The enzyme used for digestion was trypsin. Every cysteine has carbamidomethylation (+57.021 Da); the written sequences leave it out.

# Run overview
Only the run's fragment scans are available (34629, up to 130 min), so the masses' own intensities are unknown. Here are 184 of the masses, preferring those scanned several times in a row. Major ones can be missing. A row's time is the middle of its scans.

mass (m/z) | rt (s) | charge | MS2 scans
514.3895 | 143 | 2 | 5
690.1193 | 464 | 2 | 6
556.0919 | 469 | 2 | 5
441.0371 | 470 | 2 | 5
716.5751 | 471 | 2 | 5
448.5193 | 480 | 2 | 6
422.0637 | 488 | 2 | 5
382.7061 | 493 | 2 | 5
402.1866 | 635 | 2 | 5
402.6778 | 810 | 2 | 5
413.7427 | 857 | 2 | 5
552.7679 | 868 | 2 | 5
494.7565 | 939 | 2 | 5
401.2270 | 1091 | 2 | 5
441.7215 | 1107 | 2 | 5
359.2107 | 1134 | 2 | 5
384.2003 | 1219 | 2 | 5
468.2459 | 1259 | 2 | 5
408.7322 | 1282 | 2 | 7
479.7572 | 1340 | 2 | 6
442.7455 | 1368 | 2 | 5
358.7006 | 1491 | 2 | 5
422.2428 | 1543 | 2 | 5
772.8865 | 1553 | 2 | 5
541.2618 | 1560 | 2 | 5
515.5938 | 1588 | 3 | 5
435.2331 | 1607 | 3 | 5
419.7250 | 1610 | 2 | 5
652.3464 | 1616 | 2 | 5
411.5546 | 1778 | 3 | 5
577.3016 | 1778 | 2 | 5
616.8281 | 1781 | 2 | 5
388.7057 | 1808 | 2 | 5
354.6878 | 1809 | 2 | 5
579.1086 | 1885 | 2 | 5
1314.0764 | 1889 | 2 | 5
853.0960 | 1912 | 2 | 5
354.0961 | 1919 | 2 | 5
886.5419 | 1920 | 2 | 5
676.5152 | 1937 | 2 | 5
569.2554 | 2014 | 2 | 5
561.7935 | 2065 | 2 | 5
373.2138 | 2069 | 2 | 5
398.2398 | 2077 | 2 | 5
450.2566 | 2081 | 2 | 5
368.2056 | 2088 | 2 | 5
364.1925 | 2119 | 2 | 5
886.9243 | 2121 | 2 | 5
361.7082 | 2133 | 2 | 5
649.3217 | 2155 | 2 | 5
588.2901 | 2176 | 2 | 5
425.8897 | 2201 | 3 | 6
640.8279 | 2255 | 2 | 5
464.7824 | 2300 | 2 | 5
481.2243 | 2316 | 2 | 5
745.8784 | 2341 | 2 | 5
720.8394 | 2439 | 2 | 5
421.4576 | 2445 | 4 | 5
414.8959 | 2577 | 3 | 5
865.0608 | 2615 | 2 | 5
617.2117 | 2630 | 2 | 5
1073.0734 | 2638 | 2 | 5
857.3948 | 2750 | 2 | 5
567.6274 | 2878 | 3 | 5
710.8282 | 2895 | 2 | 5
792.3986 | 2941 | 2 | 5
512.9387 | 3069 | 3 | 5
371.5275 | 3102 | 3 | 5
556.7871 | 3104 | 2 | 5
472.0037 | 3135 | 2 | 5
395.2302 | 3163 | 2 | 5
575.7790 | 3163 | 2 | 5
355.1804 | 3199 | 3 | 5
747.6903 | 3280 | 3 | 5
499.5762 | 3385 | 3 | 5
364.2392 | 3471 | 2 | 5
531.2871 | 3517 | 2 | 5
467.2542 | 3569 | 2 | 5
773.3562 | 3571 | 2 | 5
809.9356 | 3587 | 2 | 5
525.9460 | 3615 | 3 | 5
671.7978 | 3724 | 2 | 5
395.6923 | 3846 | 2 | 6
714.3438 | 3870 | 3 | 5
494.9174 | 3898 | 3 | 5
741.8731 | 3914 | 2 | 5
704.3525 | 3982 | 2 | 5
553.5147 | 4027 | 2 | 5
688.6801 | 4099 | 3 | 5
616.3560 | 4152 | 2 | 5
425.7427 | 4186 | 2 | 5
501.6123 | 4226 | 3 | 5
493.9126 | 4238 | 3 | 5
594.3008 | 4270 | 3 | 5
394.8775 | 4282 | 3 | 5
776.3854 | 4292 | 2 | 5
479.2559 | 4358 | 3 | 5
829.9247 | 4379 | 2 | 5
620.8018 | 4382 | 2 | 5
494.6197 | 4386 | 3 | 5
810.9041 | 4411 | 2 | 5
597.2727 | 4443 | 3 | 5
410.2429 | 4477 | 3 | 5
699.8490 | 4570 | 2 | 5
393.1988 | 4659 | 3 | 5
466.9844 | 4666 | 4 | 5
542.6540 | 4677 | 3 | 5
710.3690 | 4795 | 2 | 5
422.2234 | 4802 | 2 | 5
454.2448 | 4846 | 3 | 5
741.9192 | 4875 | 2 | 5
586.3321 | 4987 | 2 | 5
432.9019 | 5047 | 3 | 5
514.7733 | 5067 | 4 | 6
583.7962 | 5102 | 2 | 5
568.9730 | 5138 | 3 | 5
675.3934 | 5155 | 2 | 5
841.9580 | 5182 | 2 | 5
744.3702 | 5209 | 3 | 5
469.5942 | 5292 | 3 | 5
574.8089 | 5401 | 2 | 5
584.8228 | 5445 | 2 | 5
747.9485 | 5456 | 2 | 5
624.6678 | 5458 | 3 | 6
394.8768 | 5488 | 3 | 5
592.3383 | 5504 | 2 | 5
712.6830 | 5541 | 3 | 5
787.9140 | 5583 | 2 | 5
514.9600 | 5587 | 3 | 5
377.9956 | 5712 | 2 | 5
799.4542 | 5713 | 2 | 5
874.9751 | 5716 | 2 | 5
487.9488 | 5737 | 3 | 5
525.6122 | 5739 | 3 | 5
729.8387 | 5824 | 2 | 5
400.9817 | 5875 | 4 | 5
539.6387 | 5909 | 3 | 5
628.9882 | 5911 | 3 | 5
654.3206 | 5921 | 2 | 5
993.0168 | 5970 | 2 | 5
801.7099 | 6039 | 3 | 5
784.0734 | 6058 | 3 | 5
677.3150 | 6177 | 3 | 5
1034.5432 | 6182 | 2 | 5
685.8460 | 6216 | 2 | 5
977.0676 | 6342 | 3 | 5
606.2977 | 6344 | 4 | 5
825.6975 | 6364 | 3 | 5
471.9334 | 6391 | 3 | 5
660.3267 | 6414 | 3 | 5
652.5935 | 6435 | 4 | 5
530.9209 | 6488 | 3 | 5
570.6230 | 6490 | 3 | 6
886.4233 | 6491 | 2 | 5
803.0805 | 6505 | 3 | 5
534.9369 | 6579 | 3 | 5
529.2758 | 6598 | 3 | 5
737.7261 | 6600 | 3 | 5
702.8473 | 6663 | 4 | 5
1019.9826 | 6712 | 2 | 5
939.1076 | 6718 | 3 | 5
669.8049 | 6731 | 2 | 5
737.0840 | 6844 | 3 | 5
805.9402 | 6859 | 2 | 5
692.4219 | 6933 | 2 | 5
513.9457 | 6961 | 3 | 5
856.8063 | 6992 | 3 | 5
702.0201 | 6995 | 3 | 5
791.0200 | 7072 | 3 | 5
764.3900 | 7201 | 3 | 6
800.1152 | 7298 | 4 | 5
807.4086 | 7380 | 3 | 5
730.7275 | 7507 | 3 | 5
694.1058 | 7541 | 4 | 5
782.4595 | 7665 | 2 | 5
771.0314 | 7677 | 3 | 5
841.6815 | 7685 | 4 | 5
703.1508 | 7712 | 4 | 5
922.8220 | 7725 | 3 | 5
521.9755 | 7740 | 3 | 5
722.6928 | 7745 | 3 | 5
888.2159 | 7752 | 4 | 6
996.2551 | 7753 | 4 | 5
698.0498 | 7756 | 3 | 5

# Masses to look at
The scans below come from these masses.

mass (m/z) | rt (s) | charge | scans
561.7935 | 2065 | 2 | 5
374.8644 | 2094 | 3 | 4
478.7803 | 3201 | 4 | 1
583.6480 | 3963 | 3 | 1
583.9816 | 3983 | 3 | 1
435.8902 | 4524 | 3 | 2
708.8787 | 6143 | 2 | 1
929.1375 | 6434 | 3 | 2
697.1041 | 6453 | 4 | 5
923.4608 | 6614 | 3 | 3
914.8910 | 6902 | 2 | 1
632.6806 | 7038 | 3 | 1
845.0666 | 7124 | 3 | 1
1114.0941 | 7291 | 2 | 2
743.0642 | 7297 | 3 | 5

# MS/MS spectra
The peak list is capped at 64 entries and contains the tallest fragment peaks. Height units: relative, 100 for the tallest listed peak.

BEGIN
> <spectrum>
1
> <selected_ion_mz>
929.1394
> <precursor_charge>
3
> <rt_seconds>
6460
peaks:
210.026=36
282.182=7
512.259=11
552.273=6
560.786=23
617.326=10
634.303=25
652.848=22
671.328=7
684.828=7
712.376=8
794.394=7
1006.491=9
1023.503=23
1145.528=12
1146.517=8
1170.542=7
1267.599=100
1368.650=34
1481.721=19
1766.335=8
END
Annotation:
m/z 712.376: y6
m/z 1170.542: y10
m/z 1267.599: y11
m/z 634.303: y11(2+)
m/z 1368.650: y12
m/z 684.828: y12(2+)
m/z 1481.721: y13
m/z 1023.503: b10
m/z 512.259: b10(2+)
m/z 560.786: b11(2+)
m/z 617.326: b12(2+)
m/z 652.848: b13(2+)
m/z 1006.491: b10-NH3
m/z 552.273: b11-NH3(2+)
m/z 282.182: PLA internal
Best candidate: QVAMHVAATNPLALTPDEVDATHVER, strong, 90%

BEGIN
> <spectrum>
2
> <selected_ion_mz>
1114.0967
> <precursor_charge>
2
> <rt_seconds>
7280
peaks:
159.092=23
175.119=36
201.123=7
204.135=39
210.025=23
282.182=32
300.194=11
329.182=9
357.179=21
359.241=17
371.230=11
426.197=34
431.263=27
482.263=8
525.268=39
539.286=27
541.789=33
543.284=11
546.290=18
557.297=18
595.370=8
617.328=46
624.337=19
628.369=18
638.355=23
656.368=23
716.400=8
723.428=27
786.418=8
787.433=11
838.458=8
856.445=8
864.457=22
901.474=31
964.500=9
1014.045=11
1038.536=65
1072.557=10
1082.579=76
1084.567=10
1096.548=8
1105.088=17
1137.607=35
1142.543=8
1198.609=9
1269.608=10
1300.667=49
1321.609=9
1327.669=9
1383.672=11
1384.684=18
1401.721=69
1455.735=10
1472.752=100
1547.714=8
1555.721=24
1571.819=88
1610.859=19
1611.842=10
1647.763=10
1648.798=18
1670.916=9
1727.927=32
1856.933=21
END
Annotation:
m/z 204.135: y2
m/z 431.263: y4
m/z 546.290: y5
m/z 617.328: y6
m/z 716.400: y7
m/z 787.433: y8
m/z 901.474: y9
m/z 1038.536: y10
m/z 1137.607: y11
m/z 1300.667: y12
m/z 1401.721: y13
m/z 1472.752: y14
m/z 1571.819: y15
m/z 786.418: y15(2+)
m/z 1670.916: y16
m/z 1727.927: y17
m/z 864.457: y17(2+)
m/z 1856.933: y18
m/z 964.500: y19(2+)
m/z 1014.045: y20(2+)
m/z 201.123: b2
m/z 300.194: b3
m/z 371.230: b4
m/z 557.297: b6
m/z 656.368: b7
m/z 1610.859: b16
m/z 1384.684: y13-NH3
m/z 1455.735: y14-NH3
m/z 282.182: b3-H2O
m/z 482.263: b5-H2O
m/z 539.286: b6-H2O
m/z 638.355: b7-H2O
m/z 1072.557: b11-H2O
m/z 628.369: a7
m/z 1105.088: precursor-H2O(2+)
m/z 357.179: VAEG internal
Best candidate: LSVAEGVVATYVHNAVADNLGK, strong, 90%

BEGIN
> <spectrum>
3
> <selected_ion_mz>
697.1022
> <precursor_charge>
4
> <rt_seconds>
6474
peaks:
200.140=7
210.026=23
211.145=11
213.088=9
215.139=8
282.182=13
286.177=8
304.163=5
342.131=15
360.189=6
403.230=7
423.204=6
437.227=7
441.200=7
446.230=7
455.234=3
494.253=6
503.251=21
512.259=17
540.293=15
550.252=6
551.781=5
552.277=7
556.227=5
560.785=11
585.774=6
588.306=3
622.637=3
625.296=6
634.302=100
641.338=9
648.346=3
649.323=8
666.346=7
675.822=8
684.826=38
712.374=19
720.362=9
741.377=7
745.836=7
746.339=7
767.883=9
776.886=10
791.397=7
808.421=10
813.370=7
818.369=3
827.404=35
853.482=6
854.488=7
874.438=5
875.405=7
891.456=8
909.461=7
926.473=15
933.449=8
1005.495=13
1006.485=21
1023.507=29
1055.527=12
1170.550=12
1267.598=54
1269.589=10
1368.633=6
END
Same neutral mass as scan 1, in a different charge state and at about the same time. The peaks in common include that scan's b10(2+), b11(2+), y6, y10, y11, y11(2+), y12 and y12(2+).
Annotation:
m/z 304.163: y2
m/z 403.230: y3
m/z 540.293: y4
m/z 641.338: y5
m/z 712.374: y6
m/z 827.404: y7
m/z 926.473: y8
m/z 1055.527: y9
m/z 1170.550: y10
m/z 585.774: y10(2+)
m/z 1267.598: y11
m/z 634.302: y11(2+)
m/z 423.204: y11(3+)
m/z 1368.633: y12
m/z 684.826: y12(2+)
m/z 741.377: y13(2+)
m/z 776.886: y14(2+)
m/z 588.306: y16(3+)
m/z 666.346: b6
m/z 808.421: b8
m/z 909.461: b9
m/z 455.234: b9(2+)
m/z 1023.507: b10
m/z 512.259: b10(2+)
m/z 560.785: b11(2+)
m/z 625.296: y11-H2O(2+)
m/z 675.822: y12-H2O(2+)
m/z 767.883: y14-H2O(2+)
m/z 550.252: b5-NH3
m/z 649.323: b6-NH3
m/z 720.362: b7-NH3
m/z 360.189: b7-H2O(2+)
m/z 791.397: b8-NH3
m/z 891.456: b9-H2O
m/z 446.230: b9-H2O(2+)
m/z 1005.495: b10-H2O
m/z 1006.485: b10-NH3
m/z 503.251: b10-H2O(2+)
m/z 551.781: b11-H2O(2+)
m/z 552.277: b11-NH3(2+)
m/z 200.140: a2
m/z 211.145: PL internal
m/z 213.088: PD internal
m/z 215.139: LT internal
m/z 282.182: PLA internal
m/z 286.177: ALT internal
m/z 342.131: PDE internal
m/z 441.200: PDEV internal
m/z 556.227: PDEVD internal
Best candidate: QVAMHVAATNPLALTPDEVDATHVER, very strong, 99%

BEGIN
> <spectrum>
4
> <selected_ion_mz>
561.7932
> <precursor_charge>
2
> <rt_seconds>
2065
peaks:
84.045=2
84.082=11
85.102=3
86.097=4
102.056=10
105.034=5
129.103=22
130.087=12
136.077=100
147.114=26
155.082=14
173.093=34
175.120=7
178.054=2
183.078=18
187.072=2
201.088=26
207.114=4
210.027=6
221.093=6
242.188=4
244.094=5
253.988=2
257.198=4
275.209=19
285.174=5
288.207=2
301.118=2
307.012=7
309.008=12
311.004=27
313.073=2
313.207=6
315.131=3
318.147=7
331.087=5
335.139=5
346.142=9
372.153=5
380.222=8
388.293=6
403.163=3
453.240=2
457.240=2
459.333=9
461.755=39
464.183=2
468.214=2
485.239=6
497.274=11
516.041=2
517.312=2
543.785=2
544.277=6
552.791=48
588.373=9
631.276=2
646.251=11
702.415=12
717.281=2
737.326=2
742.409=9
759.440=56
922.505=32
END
Annotation:
m/z 147.114: y1
m/z 275.209: y2
m/z 388.293: y3
m/z 459.333: y4
m/z 588.373: y5
m/z 702.415: y6
m/z 759.440: y7
m/z 380.222: y7(2+)
m/z 922.505: y8
m/z 461.755: y8(2+)
m/z 497.274: y9(2+)
m/z 201.088: b2
m/z 129.103: y1-H2O
m/z 130.087: y1-NH3
m/z 257.198: y2-H2O
m/z 742.409: y7-NH3
m/z 453.240: y8-NH3(2+)
m/z 183.078: b2-H2O
m/z 346.142: b3-H2O
m/z 403.163: b4-H2O
m/z 646.251: b6-H2O
m/z 717.281: b7-H2O
m/z 102.056: a1
m/z 173.093: a2
m/z 552.791: precursor-H2O(2+)
m/z 221.093: YG internal
m/z 242.188: LK internal
m/z 244.094: NE internal
m/z 301.118: GNE internal
m/z 315.131: NEA internal
m/z 335.139: YGN internal
m/z 372.153: GNEA internal
m/z 464.183: YGNE internal
m/z 84.045: E-H2O immonium
m/z 84.082: K-NH3 immonium
m/z 86.097: L/I immonium
m/z 136.077: Y immonium
Best candidate: EAYGNEALKK, very strong, 99%

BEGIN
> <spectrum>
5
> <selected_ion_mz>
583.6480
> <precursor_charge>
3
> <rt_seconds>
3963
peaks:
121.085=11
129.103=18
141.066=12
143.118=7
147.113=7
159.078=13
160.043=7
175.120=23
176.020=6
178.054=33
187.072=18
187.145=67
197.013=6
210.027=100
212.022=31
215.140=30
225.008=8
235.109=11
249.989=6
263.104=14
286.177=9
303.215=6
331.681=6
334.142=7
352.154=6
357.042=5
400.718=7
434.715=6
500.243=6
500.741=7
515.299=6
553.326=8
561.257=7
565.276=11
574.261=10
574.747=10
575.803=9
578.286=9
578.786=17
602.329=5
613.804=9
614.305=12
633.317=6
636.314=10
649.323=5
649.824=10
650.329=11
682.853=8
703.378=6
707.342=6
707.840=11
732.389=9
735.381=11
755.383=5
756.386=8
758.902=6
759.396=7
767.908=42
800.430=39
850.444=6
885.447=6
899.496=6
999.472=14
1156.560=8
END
Annotation:
m/z 147.113: y1
m/z 303.215: y2
m/z 515.299: y4
m/z 602.329: y5
m/z 703.378: y6
m/z 800.430: y7
m/z 400.718: y7(2+)
m/z 899.496: y8
m/z 575.803: y10(2+)
m/z 633.317: y11(2+)
m/z 682.853: y12(2+)
m/z 732.389: y13(2+)
m/z 767.908: y14(2+)
m/z 215.140: b2
m/z 286.177: b3
m/z 850.444: b8
m/z 129.103: y1-H2O
m/z 758.902: y14-H2O(2+)
m/z 759.396: y14-NH3(2+)
m/z 187.145: a2
Best candidate: TLAVVDHNVPTSPDRK, very strong, 99%

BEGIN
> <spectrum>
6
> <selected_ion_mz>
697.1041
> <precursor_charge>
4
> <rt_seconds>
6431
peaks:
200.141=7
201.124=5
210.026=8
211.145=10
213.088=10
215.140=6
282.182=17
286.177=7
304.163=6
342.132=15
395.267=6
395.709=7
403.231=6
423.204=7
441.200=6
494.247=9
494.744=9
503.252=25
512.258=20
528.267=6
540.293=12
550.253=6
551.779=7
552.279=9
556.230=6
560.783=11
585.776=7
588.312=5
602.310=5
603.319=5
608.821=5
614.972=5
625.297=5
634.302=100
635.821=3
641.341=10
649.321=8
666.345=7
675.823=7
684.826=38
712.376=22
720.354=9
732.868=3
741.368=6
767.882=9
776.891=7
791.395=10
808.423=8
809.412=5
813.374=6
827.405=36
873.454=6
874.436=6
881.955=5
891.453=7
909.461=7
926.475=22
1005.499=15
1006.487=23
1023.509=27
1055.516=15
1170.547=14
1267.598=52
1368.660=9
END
The same precursor as scan 3. The peaks in common include that scan's y11, y11(2+), y11(3+), y12, y12(2+), y13(2+), y14(2+) and y16(3+).
Annotation:
m/z 304.163: y2
m/z 403.231: y3
m/z 540.293: y4
m/z 641.341: y5
m/z 712.376: y6
m/z 827.405: y7
m/z 926.475: y8
m/z 1055.516: y9
m/z 528.267: y9(2+)
m/z 1170.547: y10
m/z 585.776: y10(2+)
m/z 1267.598: y11
m/z 634.302: y11(2+)
m/z 423.204: y11(3+)
m/z 1368.660: y12
m/z 684.826: y12(2+)
m/z 741.368: y13(2+)
m/z 776.891: y14(2+)
m/z 881.955: y16(2+)
m/z 588.312: y16(3+)
m/z 666.345: b6
m/z 808.423: b8
m/z 909.461: b9
m/z 1023.509: b10
m/z 512.258: b10(2+)
m/z 560.783: b11(2+)
m/z 625.297: y11-H2O(2+)
m/z 675.823: y12-H2O(2+)
m/z 767.882: y14-H2O(2+)
m/z 550.253: b5-NH3
m/z 649.321: b6-NH3
m/z 720.354: b7-NH3
m/z 791.395: b8-NH3
m/z 395.709: b8-H2O(2+)
m/z 891.453: b9-H2O
m/z 1005.499: b10-H2O
m/z 1006.487: b10-NH3
m/z 503.252: b10-H2O(2+)
m/z 551.779: b11-H2O(2+)
m/z 200.141: a2
m/z 211.145: PL internal
m/z 213.088: PD internal
m/z 215.140: LT internal
m/z 282.182: PLA internal
m/z 286.177: ALT internal
m/z 342.132: PDE internal
m/z 395.267: PLAL internal
m/z 441.200: PDEV internal
m/z 556.230: PDEVD internal
m/z 552.279: b11-H2O(2+)+i
Best candidate: QVAMHVAATNPLALTPDEVDATHVER, very strong, 99%

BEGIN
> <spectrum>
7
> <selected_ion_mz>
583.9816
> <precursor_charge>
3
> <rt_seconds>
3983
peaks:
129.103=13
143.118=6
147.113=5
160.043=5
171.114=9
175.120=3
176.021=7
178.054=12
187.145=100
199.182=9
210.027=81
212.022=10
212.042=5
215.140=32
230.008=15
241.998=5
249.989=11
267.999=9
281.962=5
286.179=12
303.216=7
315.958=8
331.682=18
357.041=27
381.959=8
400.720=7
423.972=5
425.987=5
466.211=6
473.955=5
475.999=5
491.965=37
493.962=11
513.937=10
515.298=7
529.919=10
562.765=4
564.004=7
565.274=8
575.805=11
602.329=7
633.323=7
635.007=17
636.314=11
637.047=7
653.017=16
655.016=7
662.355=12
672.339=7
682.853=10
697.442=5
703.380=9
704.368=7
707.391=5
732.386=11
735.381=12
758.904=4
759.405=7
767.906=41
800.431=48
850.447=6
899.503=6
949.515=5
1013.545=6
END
Annotation:
m/z 147.113: y1
m/z 303.216: y2
m/z 515.298: y4
m/z 602.329: y5
m/z 703.380: y6
m/z 800.431: y7
m/z 400.720: y7(2+)
m/z 899.503: y8
m/z 1013.545: y9
m/z 575.805: y10(2+)
m/z 633.323: y11(2+)
m/z 682.853: y12(2+)
m/z 732.386: y13(2+)
m/z 767.906: y14(2+)
m/z 215.140: b2
m/z 286.179: b3
m/z 850.447: b8
m/z 949.515: b9
m/z 129.103: y1-H2O
m/z 758.904: y14-H2O(2+)
m/z 187.145: a2
m/z 143.118: AV-CO internal
m/z 171.114: AV internal
m/z 466.211: VDHN internal
m/z 759.405: y14-H2O(2+)+i
Best candidate: TLAVVDHNVPTSPDRK as its M+1 isotope, very strong, 99%

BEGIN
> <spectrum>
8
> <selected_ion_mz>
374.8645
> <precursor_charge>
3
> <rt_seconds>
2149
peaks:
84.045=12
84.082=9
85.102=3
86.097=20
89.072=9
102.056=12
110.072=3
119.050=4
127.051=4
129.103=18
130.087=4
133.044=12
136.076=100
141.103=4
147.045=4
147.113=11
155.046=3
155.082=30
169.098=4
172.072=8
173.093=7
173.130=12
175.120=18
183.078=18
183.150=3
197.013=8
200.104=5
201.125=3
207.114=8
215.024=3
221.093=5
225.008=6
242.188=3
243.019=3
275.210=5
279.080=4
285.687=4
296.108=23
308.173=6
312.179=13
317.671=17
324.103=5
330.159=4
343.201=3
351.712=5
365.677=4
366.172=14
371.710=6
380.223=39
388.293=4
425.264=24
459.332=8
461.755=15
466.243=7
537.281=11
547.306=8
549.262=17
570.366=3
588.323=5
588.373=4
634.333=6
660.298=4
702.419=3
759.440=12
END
Same neutral mass as scan 4, in a different charge state. Recurring here: scan 4's y2, y3, y4, y5, y6, y7, y7(2+) and y8(2+).
Annotation:
m/z 147.113: y1
m/z 275.210: y2
m/z 388.293: y3
m/z 459.332: y4
m/z 588.373: y5
m/z 702.419: y6
m/z 351.712: y6(2+)
m/z 759.440: y7
m/z 380.223: y7(2+)
m/z 461.755: y8(2+)
m/z 308.173: y8(3+)
m/z 129.103: y1-H2O
m/z 130.087: y1-NH3
m/z 570.366: y5-H2O
m/z 285.687: y5-H2O(2+)
m/z 343.201: y6-NH3(2+)
m/z 371.710: y7-NH3(2+)
m/z 183.078: b2-H2O
m/z 102.056: a1
m/z 173.093: a2
m/z 172.072: GN internal
m/z 221.093: YG internal
m/z 242.188: LK internal
m/z 84.045: E-H2O immonium
m/z 84.082: K-NH3 immonium
m/z 86.097: L/I immonium
m/z 136.076: Y immonium
Best candidate: EAYGNEALKK, very strong, 99%

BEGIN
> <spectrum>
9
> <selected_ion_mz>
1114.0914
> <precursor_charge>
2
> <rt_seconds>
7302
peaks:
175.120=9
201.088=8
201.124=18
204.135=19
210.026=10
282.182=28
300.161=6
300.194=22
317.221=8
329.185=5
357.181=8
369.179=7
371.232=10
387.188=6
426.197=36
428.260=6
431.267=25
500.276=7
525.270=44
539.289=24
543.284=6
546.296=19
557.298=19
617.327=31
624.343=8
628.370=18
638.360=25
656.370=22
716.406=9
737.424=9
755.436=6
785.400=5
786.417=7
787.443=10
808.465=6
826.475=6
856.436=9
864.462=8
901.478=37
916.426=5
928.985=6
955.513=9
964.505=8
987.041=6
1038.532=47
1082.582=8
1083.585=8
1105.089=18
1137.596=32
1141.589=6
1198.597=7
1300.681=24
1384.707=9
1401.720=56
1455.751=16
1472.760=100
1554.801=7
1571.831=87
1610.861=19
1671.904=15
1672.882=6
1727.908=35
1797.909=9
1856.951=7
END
Same precursor as scan 2 and at about the same time. Shared peaks include scan 2's y13, y14, y15, y15(2+), y17, y17(2+), y18 and y19(2+).
Annotation:
m/z 204.135: y2
m/z 317.221: y3
m/z 431.267: y4
m/z 546.296: y5
m/z 617.327: y6
m/z 716.406: y7
m/z 787.443: y8
m/z 901.478: y9
m/z 1038.532: y10
m/z 1137.596: y11
m/z 1300.681: y12
m/z 1401.720: y13
m/z 1472.760: y14
m/z 1571.831: y15
m/z 786.417: y15(2+)
m/z 1727.908: y17
m/z 864.462: y17(2+)
m/z 1856.951: y18
m/z 928.985: y18(2+)
m/z 964.505: y19(2+)
m/z 201.124: b2
m/z 300.194: b3
m/z 371.232: b4
m/z 500.276: b5
m/z 557.298: b6
m/z 656.370: b7
m/z 755.436: b8
m/z 826.475: b9
m/z 1610.861: b16
m/z 1384.707: y13-NH3
m/z 1455.751: y14-NH3
m/z 1554.801: y15-NH3
m/z 955.513: y19-H2O(2+)
m/z 282.182: b3-H2O
m/z 539.289: b6-H2O
m/z 638.360: b7-H2O
m/z 737.424: b8-H2O
m/z 808.465: b9-H2O
m/z 628.370: a7
m/z 1105.089: precursor-H2O(2+)
m/z 201.088: AE internal
m/z 357.181: VAEG internal
m/z 387.188: SVAE internal
Best candidate: LSVAEGVVATYVHNAVADNLGK, very strong, 99%

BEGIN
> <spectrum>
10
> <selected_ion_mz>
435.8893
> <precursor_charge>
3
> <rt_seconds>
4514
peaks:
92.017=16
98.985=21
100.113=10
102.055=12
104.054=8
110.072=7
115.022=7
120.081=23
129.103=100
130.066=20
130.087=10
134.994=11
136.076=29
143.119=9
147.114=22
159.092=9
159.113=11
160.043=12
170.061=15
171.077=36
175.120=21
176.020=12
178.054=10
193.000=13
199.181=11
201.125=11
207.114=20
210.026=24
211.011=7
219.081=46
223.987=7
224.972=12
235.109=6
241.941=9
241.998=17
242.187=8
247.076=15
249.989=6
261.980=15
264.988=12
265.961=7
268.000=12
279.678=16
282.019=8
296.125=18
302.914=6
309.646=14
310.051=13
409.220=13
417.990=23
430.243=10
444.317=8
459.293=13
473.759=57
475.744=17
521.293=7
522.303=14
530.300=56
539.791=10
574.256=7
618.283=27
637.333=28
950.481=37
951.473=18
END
Annotation:
m/z 175.120: y1
m/z 279.678: y4(2+)
m/z 430.243: y7(2+)
m/z 473.759: y8(2+)
m/z 530.300: y9(2+)
m/z 247.076: b2
m/z 521.293: y9-H2O(2+)
m/z 219.081: a2
m/z 104.054: M immonium
Best candidate: DMLSVSDNLRR, strong, 95%

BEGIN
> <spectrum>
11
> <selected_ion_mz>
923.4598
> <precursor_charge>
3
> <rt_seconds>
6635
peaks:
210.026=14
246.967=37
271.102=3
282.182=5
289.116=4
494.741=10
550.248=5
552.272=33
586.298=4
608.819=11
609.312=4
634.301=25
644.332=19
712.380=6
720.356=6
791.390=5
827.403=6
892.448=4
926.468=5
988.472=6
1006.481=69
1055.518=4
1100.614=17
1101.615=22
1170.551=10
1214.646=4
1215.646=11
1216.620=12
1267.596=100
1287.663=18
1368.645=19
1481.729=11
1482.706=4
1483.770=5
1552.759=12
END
Relative to scan 3, the neutral mass is about 17.02 Da lighter. The peaks in common include that scan's y6, y7, y8, y9, y10, y11, y11(2+) and y12. Shifted by that mass, divided by the ion's charge: scan 3's b8 to 791.390, b9 to 892.448, b10 to 1006.481, b11(2+) to 552.272.
Annotation:
m/z 712.380: y6
m/z 827.403: y7
m/z 926.468: y8
m/z 1055.518: y9
m/z 1170.551: y10
m/z 1267.596: y11
m/z 634.301: y11(2+)
m/z 1368.645: y12
m/z 1481.729: y13
m/z 1552.759: y14
m/z 550.248: b5
m/z 720.356: b7
m/z 791.390: b8
m/z 892.448: b9
m/z 1006.481: b10
m/z 552.272: b11(2+)
m/z 1216.620: b12
m/z 608.819: b12(2+)
m/z 1287.663: b13
m/z 644.332: b13(2+)
m/z 988.472: b10-H2O
m/z 494.741: b10-H2O(2+)
m/z 1483.770: b15-H2O
m/z 282.182: PLA internal
Best candidate: (pyro)-QVAMHVAATNPLALTPDEVDATHVER, very strong, 99%

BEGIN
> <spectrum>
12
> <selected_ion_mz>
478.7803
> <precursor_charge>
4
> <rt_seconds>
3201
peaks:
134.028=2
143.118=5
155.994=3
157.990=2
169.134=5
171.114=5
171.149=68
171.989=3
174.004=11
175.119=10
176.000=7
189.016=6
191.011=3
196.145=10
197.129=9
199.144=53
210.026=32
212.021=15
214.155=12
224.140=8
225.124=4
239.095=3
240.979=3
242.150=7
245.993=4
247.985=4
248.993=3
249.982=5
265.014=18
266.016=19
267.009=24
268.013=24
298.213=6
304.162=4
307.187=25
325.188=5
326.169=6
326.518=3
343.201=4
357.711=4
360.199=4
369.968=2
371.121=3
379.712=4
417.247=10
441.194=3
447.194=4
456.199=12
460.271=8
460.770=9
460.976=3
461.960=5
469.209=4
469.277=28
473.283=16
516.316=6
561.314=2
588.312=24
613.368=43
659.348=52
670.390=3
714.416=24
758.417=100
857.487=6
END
Annotation: nothing assigned
Best candidate: no reliable match

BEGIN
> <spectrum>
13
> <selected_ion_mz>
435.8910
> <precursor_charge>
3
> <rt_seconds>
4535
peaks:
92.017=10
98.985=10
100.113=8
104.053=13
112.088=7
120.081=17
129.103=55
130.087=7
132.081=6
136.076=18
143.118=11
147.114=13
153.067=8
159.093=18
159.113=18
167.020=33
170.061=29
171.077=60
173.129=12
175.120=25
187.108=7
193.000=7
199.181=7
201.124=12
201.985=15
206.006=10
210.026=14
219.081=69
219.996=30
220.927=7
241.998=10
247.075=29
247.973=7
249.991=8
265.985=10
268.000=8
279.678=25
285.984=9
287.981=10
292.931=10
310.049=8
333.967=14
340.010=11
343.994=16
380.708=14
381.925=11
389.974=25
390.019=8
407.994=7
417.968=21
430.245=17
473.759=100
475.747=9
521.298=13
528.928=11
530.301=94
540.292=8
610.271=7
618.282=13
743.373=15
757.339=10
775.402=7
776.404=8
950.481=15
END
Same precursor as scan 10 and at about the same time. Shared peaks include that scan's b2, y1, y4(2+), y7(2+), y8(2+) and y9(2+).
Annotation:
m/z 175.120: y1
m/z 279.678: y4(2+)
m/z 380.708: y6(2+)
m/z 430.245: y7(2+)
m/z 473.759: y8(2+)
m/z 530.301: y9(2+)
m/z 247.075: b2
m/z 521.298: y9-H2O(2+)
m/z 219.081: a2
m/z 104.053: M immonium
m/z 112.088: R-NH3 immonium
Best candidate: DMLSVSDNLRR, very strong, 99%

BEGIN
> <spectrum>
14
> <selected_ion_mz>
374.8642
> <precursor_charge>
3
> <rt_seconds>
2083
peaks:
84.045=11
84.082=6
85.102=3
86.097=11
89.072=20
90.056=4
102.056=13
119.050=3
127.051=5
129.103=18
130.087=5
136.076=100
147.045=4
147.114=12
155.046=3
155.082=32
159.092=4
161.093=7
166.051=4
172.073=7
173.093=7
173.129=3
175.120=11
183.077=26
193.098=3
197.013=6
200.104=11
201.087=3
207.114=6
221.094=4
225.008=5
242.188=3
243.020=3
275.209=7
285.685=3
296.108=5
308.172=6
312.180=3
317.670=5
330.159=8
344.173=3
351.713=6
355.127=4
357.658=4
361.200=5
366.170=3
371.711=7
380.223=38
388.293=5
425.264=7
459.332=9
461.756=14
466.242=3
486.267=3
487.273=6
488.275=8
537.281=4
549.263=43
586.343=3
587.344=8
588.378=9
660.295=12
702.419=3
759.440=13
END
Same precursor as scan 8. The peaks in common include scan 8's y4, y5, y6, y6(2+), y7, y7(2+), y8(2+) and y8(3+).
Annotation:
m/z 147.114: y1
m/z 275.209: y2
m/z 388.293: y3
m/z 459.332: y4
m/z 588.378: y5
m/z 702.419: y6
m/z 351.713: y6(2+)
m/z 759.440: y7
m/z 380.223: y7(2+)
m/z 461.756: y8(2+)
m/z 308.172: y8(3+)
m/z 201.087: b2
m/z 129.103: y1-H2O
m/z 130.087: y1-NH3
m/z 285.685: y5-H2O(2+)
m/z 371.711: y7-NH3(2+)
m/z 183.077: b2-H2O
m/z 102.056: a1
m/z 173.093: a2
m/z 172.073: GN internal
m/z 193.098: YG-CO internal
m/z 221.094: YG internal
m/z 242.188: LK internal
m/z 84.045: E-H2O immonium
m/z 84.082: K-NH3 immonium
m/z 86.097: L/I immonium
m/z 136.076: Y immonium
Best candidate: EAYGNEALKK, very strong, 99%

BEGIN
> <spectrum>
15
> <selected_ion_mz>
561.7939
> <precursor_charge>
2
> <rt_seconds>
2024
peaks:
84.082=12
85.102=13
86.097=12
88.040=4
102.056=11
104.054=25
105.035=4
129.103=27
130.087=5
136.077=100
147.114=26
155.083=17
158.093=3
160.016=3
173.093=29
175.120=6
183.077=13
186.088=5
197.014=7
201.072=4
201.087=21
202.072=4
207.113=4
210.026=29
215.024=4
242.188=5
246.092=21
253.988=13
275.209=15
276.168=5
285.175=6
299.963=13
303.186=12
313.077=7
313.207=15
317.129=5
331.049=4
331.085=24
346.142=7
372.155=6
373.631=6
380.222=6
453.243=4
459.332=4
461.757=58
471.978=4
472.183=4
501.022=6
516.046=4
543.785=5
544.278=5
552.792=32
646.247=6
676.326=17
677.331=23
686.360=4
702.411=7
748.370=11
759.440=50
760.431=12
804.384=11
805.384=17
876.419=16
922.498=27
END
Same precursor as scan 4. Shared peaks include that scan's y1, y2, y4, y6, y7, y7(2+), y8 and y8(2+).
Annotation:
m/z 147.114: y1
m/z 275.209: y2
m/z 459.332: y4
m/z 702.411: y6
m/z 759.440: y7
m/z 380.222: y7(2+)
m/z 922.498: y8
m/z 461.757: y8(2+)
m/z 201.087: b2
m/z 129.103: y1-H2O
m/z 130.087: y1-NH3
m/z 453.243: y8-NH3(2+)
m/z 183.077: b2-H2O
m/z 346.142: b3-H2O
m/z 646.247: b6-H2O
m/z 102.056: a1
m/z 173.093: a2
m/z 552.792: precursor-H2O(2+)
m/z 242.188: LK internal
m/z 372.155: GNEA internal
m/z 84.082: K-NH3 immonium
m/z 86.097: L/I immonium
m/z 136.077: Y immonium
Best candidate: EAYGNEALKK, very strong, 99%

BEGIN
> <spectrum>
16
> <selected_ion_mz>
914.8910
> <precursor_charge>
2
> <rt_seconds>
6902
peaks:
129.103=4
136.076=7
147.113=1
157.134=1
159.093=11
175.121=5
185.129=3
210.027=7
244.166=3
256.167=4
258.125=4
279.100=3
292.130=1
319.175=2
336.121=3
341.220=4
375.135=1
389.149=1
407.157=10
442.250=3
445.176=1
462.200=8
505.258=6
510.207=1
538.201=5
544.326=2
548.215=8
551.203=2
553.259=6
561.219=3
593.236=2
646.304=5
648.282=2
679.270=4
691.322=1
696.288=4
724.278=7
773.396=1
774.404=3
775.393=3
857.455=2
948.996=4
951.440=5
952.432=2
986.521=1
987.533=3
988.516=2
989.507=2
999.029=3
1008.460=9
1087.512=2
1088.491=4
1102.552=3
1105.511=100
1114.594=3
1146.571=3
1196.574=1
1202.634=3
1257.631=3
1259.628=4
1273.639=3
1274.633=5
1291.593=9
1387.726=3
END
Annotation:
m/z 175.121: y1
m/z 319.175: y3
m/z 505.258: y4
m/z 691.322: y6
m/z 951.440: y8
m/z 1008.460: y9
m/z 1105.511: y10
m/z 553.259: y10(2+)
m/z 1291.593: y11
m/z 646.304: y11(2+)
m/z 292.130: b3
m/z 407.157: b4
m/z 538.201: b5
m/z 724.278: b6
m/z 1087.512: y10-H2O
m/z 1088.491: y10-NH3
m/z 389.149: b4-H2O
m/z 510.207: a5
m/z 696.288: a6
m/z 279.100: YD internal
m/z 336.121: GYD internal
m/z 136.076: Y immonium
m/z 159.093: W immonium
Best candidate: AGYDMWPGPYGEWGSR, very strong, 99%

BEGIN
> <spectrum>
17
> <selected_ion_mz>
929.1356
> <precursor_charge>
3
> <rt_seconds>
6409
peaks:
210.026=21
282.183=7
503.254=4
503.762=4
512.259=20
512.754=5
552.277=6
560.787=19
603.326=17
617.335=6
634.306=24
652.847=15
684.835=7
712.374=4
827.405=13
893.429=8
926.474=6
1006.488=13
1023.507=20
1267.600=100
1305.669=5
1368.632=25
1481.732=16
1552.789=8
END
Same neutral mass as scan 6, at another charge and at about the same time. Recurring here: that scan's b11(2+), y6, y7, y8, y11, y11(2+), y12 and y12(2+).
Annotation:
m/z 712.374: y6
m/z 827.405: y7
m/z 926.474: y8
m/z 1267.600: y11
m/z 634.306: y11(2+)
m/z 1368.632: y12
m/z 684.835: y12(2+)
m/z 1481.732: y13
m/z 1552.789: y14
m/z 1023.507: b10
m/z 512.259: b10(2+)
m/z 560.787: b11(2+)
m/z 617.335: b12(2+)
m/z 652.847: b13(2+)
m/z 1006.488: b10-NH3
m/z 503.254: b10-H2O(2+)
m/z 552.277: b11-NH3(2+)
m/z 282.183: PLA internal
Best candidate: QVAMHVAATNPLALTPDEVDATHVER, strong, 90%

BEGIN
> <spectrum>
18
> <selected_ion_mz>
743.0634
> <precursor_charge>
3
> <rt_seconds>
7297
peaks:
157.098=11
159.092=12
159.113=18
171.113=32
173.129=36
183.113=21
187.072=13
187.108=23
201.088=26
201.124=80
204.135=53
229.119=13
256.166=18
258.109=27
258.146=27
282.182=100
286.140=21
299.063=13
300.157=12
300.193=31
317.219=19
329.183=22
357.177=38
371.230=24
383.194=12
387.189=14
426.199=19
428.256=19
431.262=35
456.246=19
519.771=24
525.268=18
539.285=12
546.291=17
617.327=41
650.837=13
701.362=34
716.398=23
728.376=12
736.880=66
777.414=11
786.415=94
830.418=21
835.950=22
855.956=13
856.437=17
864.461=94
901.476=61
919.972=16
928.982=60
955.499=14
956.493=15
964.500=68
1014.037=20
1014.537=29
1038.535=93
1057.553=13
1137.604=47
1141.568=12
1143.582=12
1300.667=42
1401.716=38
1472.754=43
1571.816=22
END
Same neutral mass as scan 9, at another charge and at about the same time. The peaks in common include that scan's y12, y13, y14, y15, y15(2+), y17(2+), y18(2+) and y19(2+).
Annotation:
m/z 204.135: y2
m/z 317.219: y3
m/z 159.113: y3(2+)
m/z 431.262: y4
m/z 546.291: y5
m/z 617.327: y6
m/z 716.398: y7
m/z 901.476: y9
m/z 1038.535: y10
m/z 519.771: y10(2+)
m/z 1137.604: y11
m/z 1300.667: y12
m/z 650.837: y12(2+)
m/z 1401.716: y13
m/z 701.362: y13(2+)
m/z 1472.754: y14
m/z 736.880: y14(2+)
m/z 1571.816: y15
m/z 786.415: y15(2+)
m/z 835.950: y16(2+)
m/z 864.461: y17(2+)
m/z 928.982: y18(2+)
m/z 964.500: y19(2+)
m/z 1014.037: y20(2+)
m/z 1057.553: y21(2+)
m/z 201.124: b2
m/z 300.193: b3
m/z 371.230: b4
m/z 187.108: y2-NH3
m/z 777.414: y15-H2O(2+)
m/z 919.972: y18-H2O(2+)
m/z 955.499: y19-H2O(2+)
m/z 183.113: b2-H2O
m/z 282.182: b3-H2O
m/z 539.285: b6-H2O
m/z 173.129: a2
m/z 157.098: GV internal
m/z 171.113: VA internal
m/z 187.072: EG internal
m/z 201.088: AE internal
m/z 256.166: GVV internal
m/z 258.109: AEG internal
m/z 258.146: SVA internal
m/z 286.140: EGV internal
m/z 300.157: VAE internal
m/z 357.177: VAEG internal
m/z 387.189: SVAE internal
m/z 1014.537: y20(2+)+i
Best candidate: LSVAEGVVATYVHNAVADNLGK, very strong, 99%

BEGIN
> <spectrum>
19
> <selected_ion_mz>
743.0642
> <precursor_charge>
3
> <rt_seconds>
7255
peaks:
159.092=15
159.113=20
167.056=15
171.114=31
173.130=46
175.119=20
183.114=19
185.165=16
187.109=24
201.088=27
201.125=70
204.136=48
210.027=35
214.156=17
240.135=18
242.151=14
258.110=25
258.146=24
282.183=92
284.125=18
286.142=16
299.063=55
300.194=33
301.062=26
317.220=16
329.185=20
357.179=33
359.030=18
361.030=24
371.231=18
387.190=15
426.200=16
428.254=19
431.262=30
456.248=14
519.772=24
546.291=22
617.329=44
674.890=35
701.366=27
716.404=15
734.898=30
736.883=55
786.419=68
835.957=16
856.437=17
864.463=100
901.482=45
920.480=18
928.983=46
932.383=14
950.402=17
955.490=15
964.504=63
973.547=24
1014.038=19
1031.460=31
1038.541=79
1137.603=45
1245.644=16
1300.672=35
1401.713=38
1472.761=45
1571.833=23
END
Same precursor as scan 18. The peaks in common include that scan's y14(2+), y15, y15(2+), y16(2+), y17(2+), y18(2+), y19(2+) and y20(2+).
Annotation:
m/z 204.136: y2
m/z 317.220: y3
m/z 159.113: y3(2+)
m/z 431.262: y4
m/z 546.291: y5
m/z 617.329: y6
m/z 716.404: y7
m/z 901.482: y9
m/z 1038.541: y10
m/z 519.772: y10(2+)
m/z 1137.603: y11
m/z 1300.672: y12
m/z 1401.713: y13
m/z 701.366: y13(2+)
m/z 1472.761: y14
m/z 736.883: y14(2+)
m/z 1571.833: y15
m/z 786.419: y15(2+)
m/z 835.957: y16(2+)
m/z 864.463: y17(2+)
m/z 928.983: y18(2+)
m/z 964.504: y19(2+)
m/z 1014.038: y20(2+)
m/z 201.125: b2
m/z 300.194: b3
m/z 371.231: b4
m/z 187.109: y2-NH3
m/z 920.480: y18-NH3(2+)
m/z 955.490: y19-H2O(2+)
m/z 183.114: b2-H2O
m/z 282.183: b3-H2O
m/z 173.130: a2
m/z 171.114: VA internal
m/z 201.088: AE internal
m/z 240.135: SVA-H2O internal
m/z 242.151: AVA internal
m/z 258.110: AEG internal
m/z 258.146: SVA internal
m/z 286.142: EGV internal
m/z 357.179: VAEG internal
m/z 387.190: SVAE internal
Best candidate: LSVAEGVVATYVHNAVADNLGK, very strong, 99%

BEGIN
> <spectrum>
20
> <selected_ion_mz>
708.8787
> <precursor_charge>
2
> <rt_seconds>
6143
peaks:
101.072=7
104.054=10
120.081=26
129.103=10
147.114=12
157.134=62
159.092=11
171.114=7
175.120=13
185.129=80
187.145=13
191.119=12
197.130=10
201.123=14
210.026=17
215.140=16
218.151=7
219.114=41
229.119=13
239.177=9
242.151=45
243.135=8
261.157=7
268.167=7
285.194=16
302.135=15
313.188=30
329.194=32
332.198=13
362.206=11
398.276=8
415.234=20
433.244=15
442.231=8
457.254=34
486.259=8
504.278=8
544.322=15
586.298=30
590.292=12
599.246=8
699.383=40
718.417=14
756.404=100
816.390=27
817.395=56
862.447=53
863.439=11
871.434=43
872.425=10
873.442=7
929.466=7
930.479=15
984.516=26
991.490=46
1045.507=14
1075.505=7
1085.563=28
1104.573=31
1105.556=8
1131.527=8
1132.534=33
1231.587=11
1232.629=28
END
Annotation:
m/z 175.120: y1
m/z 329.194: y3
m/z 457.254: y5
m/z 586.298: y6
m/z 699.383: y7
m/z 862.447: y8
m/z 991.490: y9
m/z 1104.573: y10
m/z 1232.629: y12
m/z 185.129: b2
m/z 242.151: b3
m/z 313.188: b4
m/z 157.134: a2
m/z 285.194: a4
Best candidate: ALGALEYLEGAPGR, very strong, 99%

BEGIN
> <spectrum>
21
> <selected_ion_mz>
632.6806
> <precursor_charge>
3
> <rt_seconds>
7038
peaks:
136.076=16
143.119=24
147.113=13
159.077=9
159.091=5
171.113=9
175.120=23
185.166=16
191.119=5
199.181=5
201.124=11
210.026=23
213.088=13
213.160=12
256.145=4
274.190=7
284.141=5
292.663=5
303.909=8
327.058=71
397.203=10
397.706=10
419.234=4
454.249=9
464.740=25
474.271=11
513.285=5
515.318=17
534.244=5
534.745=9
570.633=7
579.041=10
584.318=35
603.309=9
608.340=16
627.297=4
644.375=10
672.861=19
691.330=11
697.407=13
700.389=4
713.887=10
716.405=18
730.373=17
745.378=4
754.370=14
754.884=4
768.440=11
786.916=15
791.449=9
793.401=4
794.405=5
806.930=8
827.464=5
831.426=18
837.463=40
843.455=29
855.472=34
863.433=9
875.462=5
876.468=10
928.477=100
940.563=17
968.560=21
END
Annotation:
m/z 175.120: y1
m/z 274.190: y2
m/z 474.271: y4
m/z 603.309: y5
m/z 716.405: y6
m/z 831.426: y7
m/z 928.477: y8
m/z 464.740: y8(2+)
m/z 513.285: b4
m/z 584.318: b5
m/z 292.663: b5(2+)
m/z 697.407: b6
m/z 768.440: b7
m/z 855.472: b8
m/z 968.560: b9
m/z 191.119: b3-H2O(2+)
m/z 837.463: b8-H2O
m/z 419.234: b8-H2O(2+)
m/z 940.563: a9
m/z 159.077: AS internal
m/z 201.124: SL internal
m/z 213.088: PD internal
Best candidate: RLENALASLPDIEAEVR, very strong, 99%

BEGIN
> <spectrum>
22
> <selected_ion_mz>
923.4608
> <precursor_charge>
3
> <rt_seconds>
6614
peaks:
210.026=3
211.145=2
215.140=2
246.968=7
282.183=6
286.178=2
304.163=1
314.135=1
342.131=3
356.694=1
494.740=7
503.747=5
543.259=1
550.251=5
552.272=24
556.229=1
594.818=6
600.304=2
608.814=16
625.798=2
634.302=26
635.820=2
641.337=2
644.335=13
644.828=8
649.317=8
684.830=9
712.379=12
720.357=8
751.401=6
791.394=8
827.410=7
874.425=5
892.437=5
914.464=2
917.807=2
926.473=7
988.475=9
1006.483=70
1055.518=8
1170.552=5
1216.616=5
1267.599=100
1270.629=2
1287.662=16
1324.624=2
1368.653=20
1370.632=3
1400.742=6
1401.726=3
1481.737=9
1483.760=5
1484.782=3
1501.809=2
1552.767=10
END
Same precursor as scan 11 and at about the same time. Shared peaks include that scan's y8, y9, y10, y11, y11(2+), y12, y13 and y14.
Annotation:
m/z 304.163: y2
m/z 641.337: y5
m/z 712.379: y6
m/z 356.694: y6(2+)
m/z 827.410: y7
m/z 926.473: y8
m/z 1055.518: y9
m/z 1170.552: y10
m/z 1267.599: y11
m/z 634.302: y11(2+)
m/z 1368.653: y12
m/z 684.830: y12(2+)
m/z 1481.737: y13
m/z 1552.767: y14
m/z 550.251: b5
m/z 649.317: b6
m/z 720.357: b7
m/z 791.394: b8
m/z 892.437: b9
m/z 1006.483: b10
m/z 503.747: b10(2+)
m/z 552.272: b11(2+)
m/z 1216.616: b12
m/z 608.814: b12(2+)
m/z 1287.662: b13
m/z 644.335: b13(2+)
m/z 1400.742: b14
m/z 1501.809: b15
m/z 751.401: b15(2+)
m/z 625.798: y11-NH3(2+)
m/z 874.425: b9-H2O
m/z 988.475: b10-H2O
m/z 494.740: b10-H2O(2+)
m/z 543.259: b11-H2O(2+)
m/z 600.304: b12-NH3(2+)
m/z 1270.629: b13-NH3
m/z 635.820: b13-NH3(2+)
m/z 1484.782: b15-NH3
m/z 917.807: precursor-NH3(3+)
m/z 211.145: PL internal
m/z 215.140: LT internal
m/z 282.183: PLA internal
m/z 286.178: ALT internal
m/z 314.135: TPD internal
m/z 342.131: PDE internal
m/z 556.229: PDEVD internal
Best candidate: (pyro)-QVAMHVAATNPLALTPDEVDATHVER, very strong, 99%

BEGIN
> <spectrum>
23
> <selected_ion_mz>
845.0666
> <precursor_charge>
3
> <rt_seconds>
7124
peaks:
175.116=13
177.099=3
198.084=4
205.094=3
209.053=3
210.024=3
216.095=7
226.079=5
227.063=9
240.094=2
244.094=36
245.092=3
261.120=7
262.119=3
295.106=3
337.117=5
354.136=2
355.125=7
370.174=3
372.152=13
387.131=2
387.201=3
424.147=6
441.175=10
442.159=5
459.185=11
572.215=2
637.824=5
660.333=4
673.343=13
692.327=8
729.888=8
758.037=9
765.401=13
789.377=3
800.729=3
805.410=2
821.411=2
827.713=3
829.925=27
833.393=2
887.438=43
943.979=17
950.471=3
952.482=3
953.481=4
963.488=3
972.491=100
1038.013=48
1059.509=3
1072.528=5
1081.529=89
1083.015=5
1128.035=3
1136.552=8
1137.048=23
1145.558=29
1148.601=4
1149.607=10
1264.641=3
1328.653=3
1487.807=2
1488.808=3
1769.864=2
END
Annotation:
m/z 387.201: y3
m/z 660.333: y6
m/z 789.377: y7
m/z 637.824: y11(2+)
m/z 673.343: y12(2+)
m/z 729.888: y13(2+)
m/z 765.401: y14(2+)
m/z 829.925: y15(2+)
m/z 887.438: y16(2+)
m/z 943.979: y17(2+)
m/z 972.491: y18(2+)
m/z 1038.013: y19(2+)
m/z 1081.529: y20(2+)
m/z 1145.558: y21(2+)
m/z 244.094: b2
m/z 372.152: b3
m/z 459.185: b4
m/z 370.174: y3-NH3
m/z 1328.653: y12-NH3
m/z 821.411: y15-NH3(2+)
m/z 963.488: y18-H2O(2+)
m/z 1072.528: y20-H2O(2+)
m/z 1136.552: y21-H2O(2+)
m/z 1137.048: y21-NH3(2+)
m/z 355.125: b3-NH3
m/z 441.175: b4-H2O
m/z 442.159: b4-NH3
m/z 572.215: b5-H2O
Best candidate: DQQSMGLDEAIASLREEATTPDR, very strong, 99%

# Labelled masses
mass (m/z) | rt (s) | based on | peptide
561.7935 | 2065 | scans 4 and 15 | EAYGNEALKK
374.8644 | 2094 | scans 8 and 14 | EAYGNEALKK
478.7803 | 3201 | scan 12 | unknown
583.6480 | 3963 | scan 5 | TLAVVDHNVPTSPDRK
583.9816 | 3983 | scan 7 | TLAVVDHNVPTSPDRK as its M+1 isotope
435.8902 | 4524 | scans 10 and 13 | DMLSVSDNLRR
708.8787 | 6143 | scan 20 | ALGALEYLEGAPGR
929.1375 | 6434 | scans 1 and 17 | QVAMHVAATNPLALTPDEVDATHVER
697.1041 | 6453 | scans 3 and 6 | QVAMHVAATNPLALTPDEVDATHVER
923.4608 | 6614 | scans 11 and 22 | (pyro)-QVAMHVAATNPLALTPDEVDATHVER
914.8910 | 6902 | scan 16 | AGYDMWPGPYGEWGSR
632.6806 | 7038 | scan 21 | RLENALASLPDIEAEVR
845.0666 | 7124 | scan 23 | DQQSMGLDEAIASLREEATTPDR
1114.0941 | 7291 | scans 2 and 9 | LSVAEGVVATYVHNAVADNLGK
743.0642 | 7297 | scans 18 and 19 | LSVAEGVVATYVHNAVADNLGK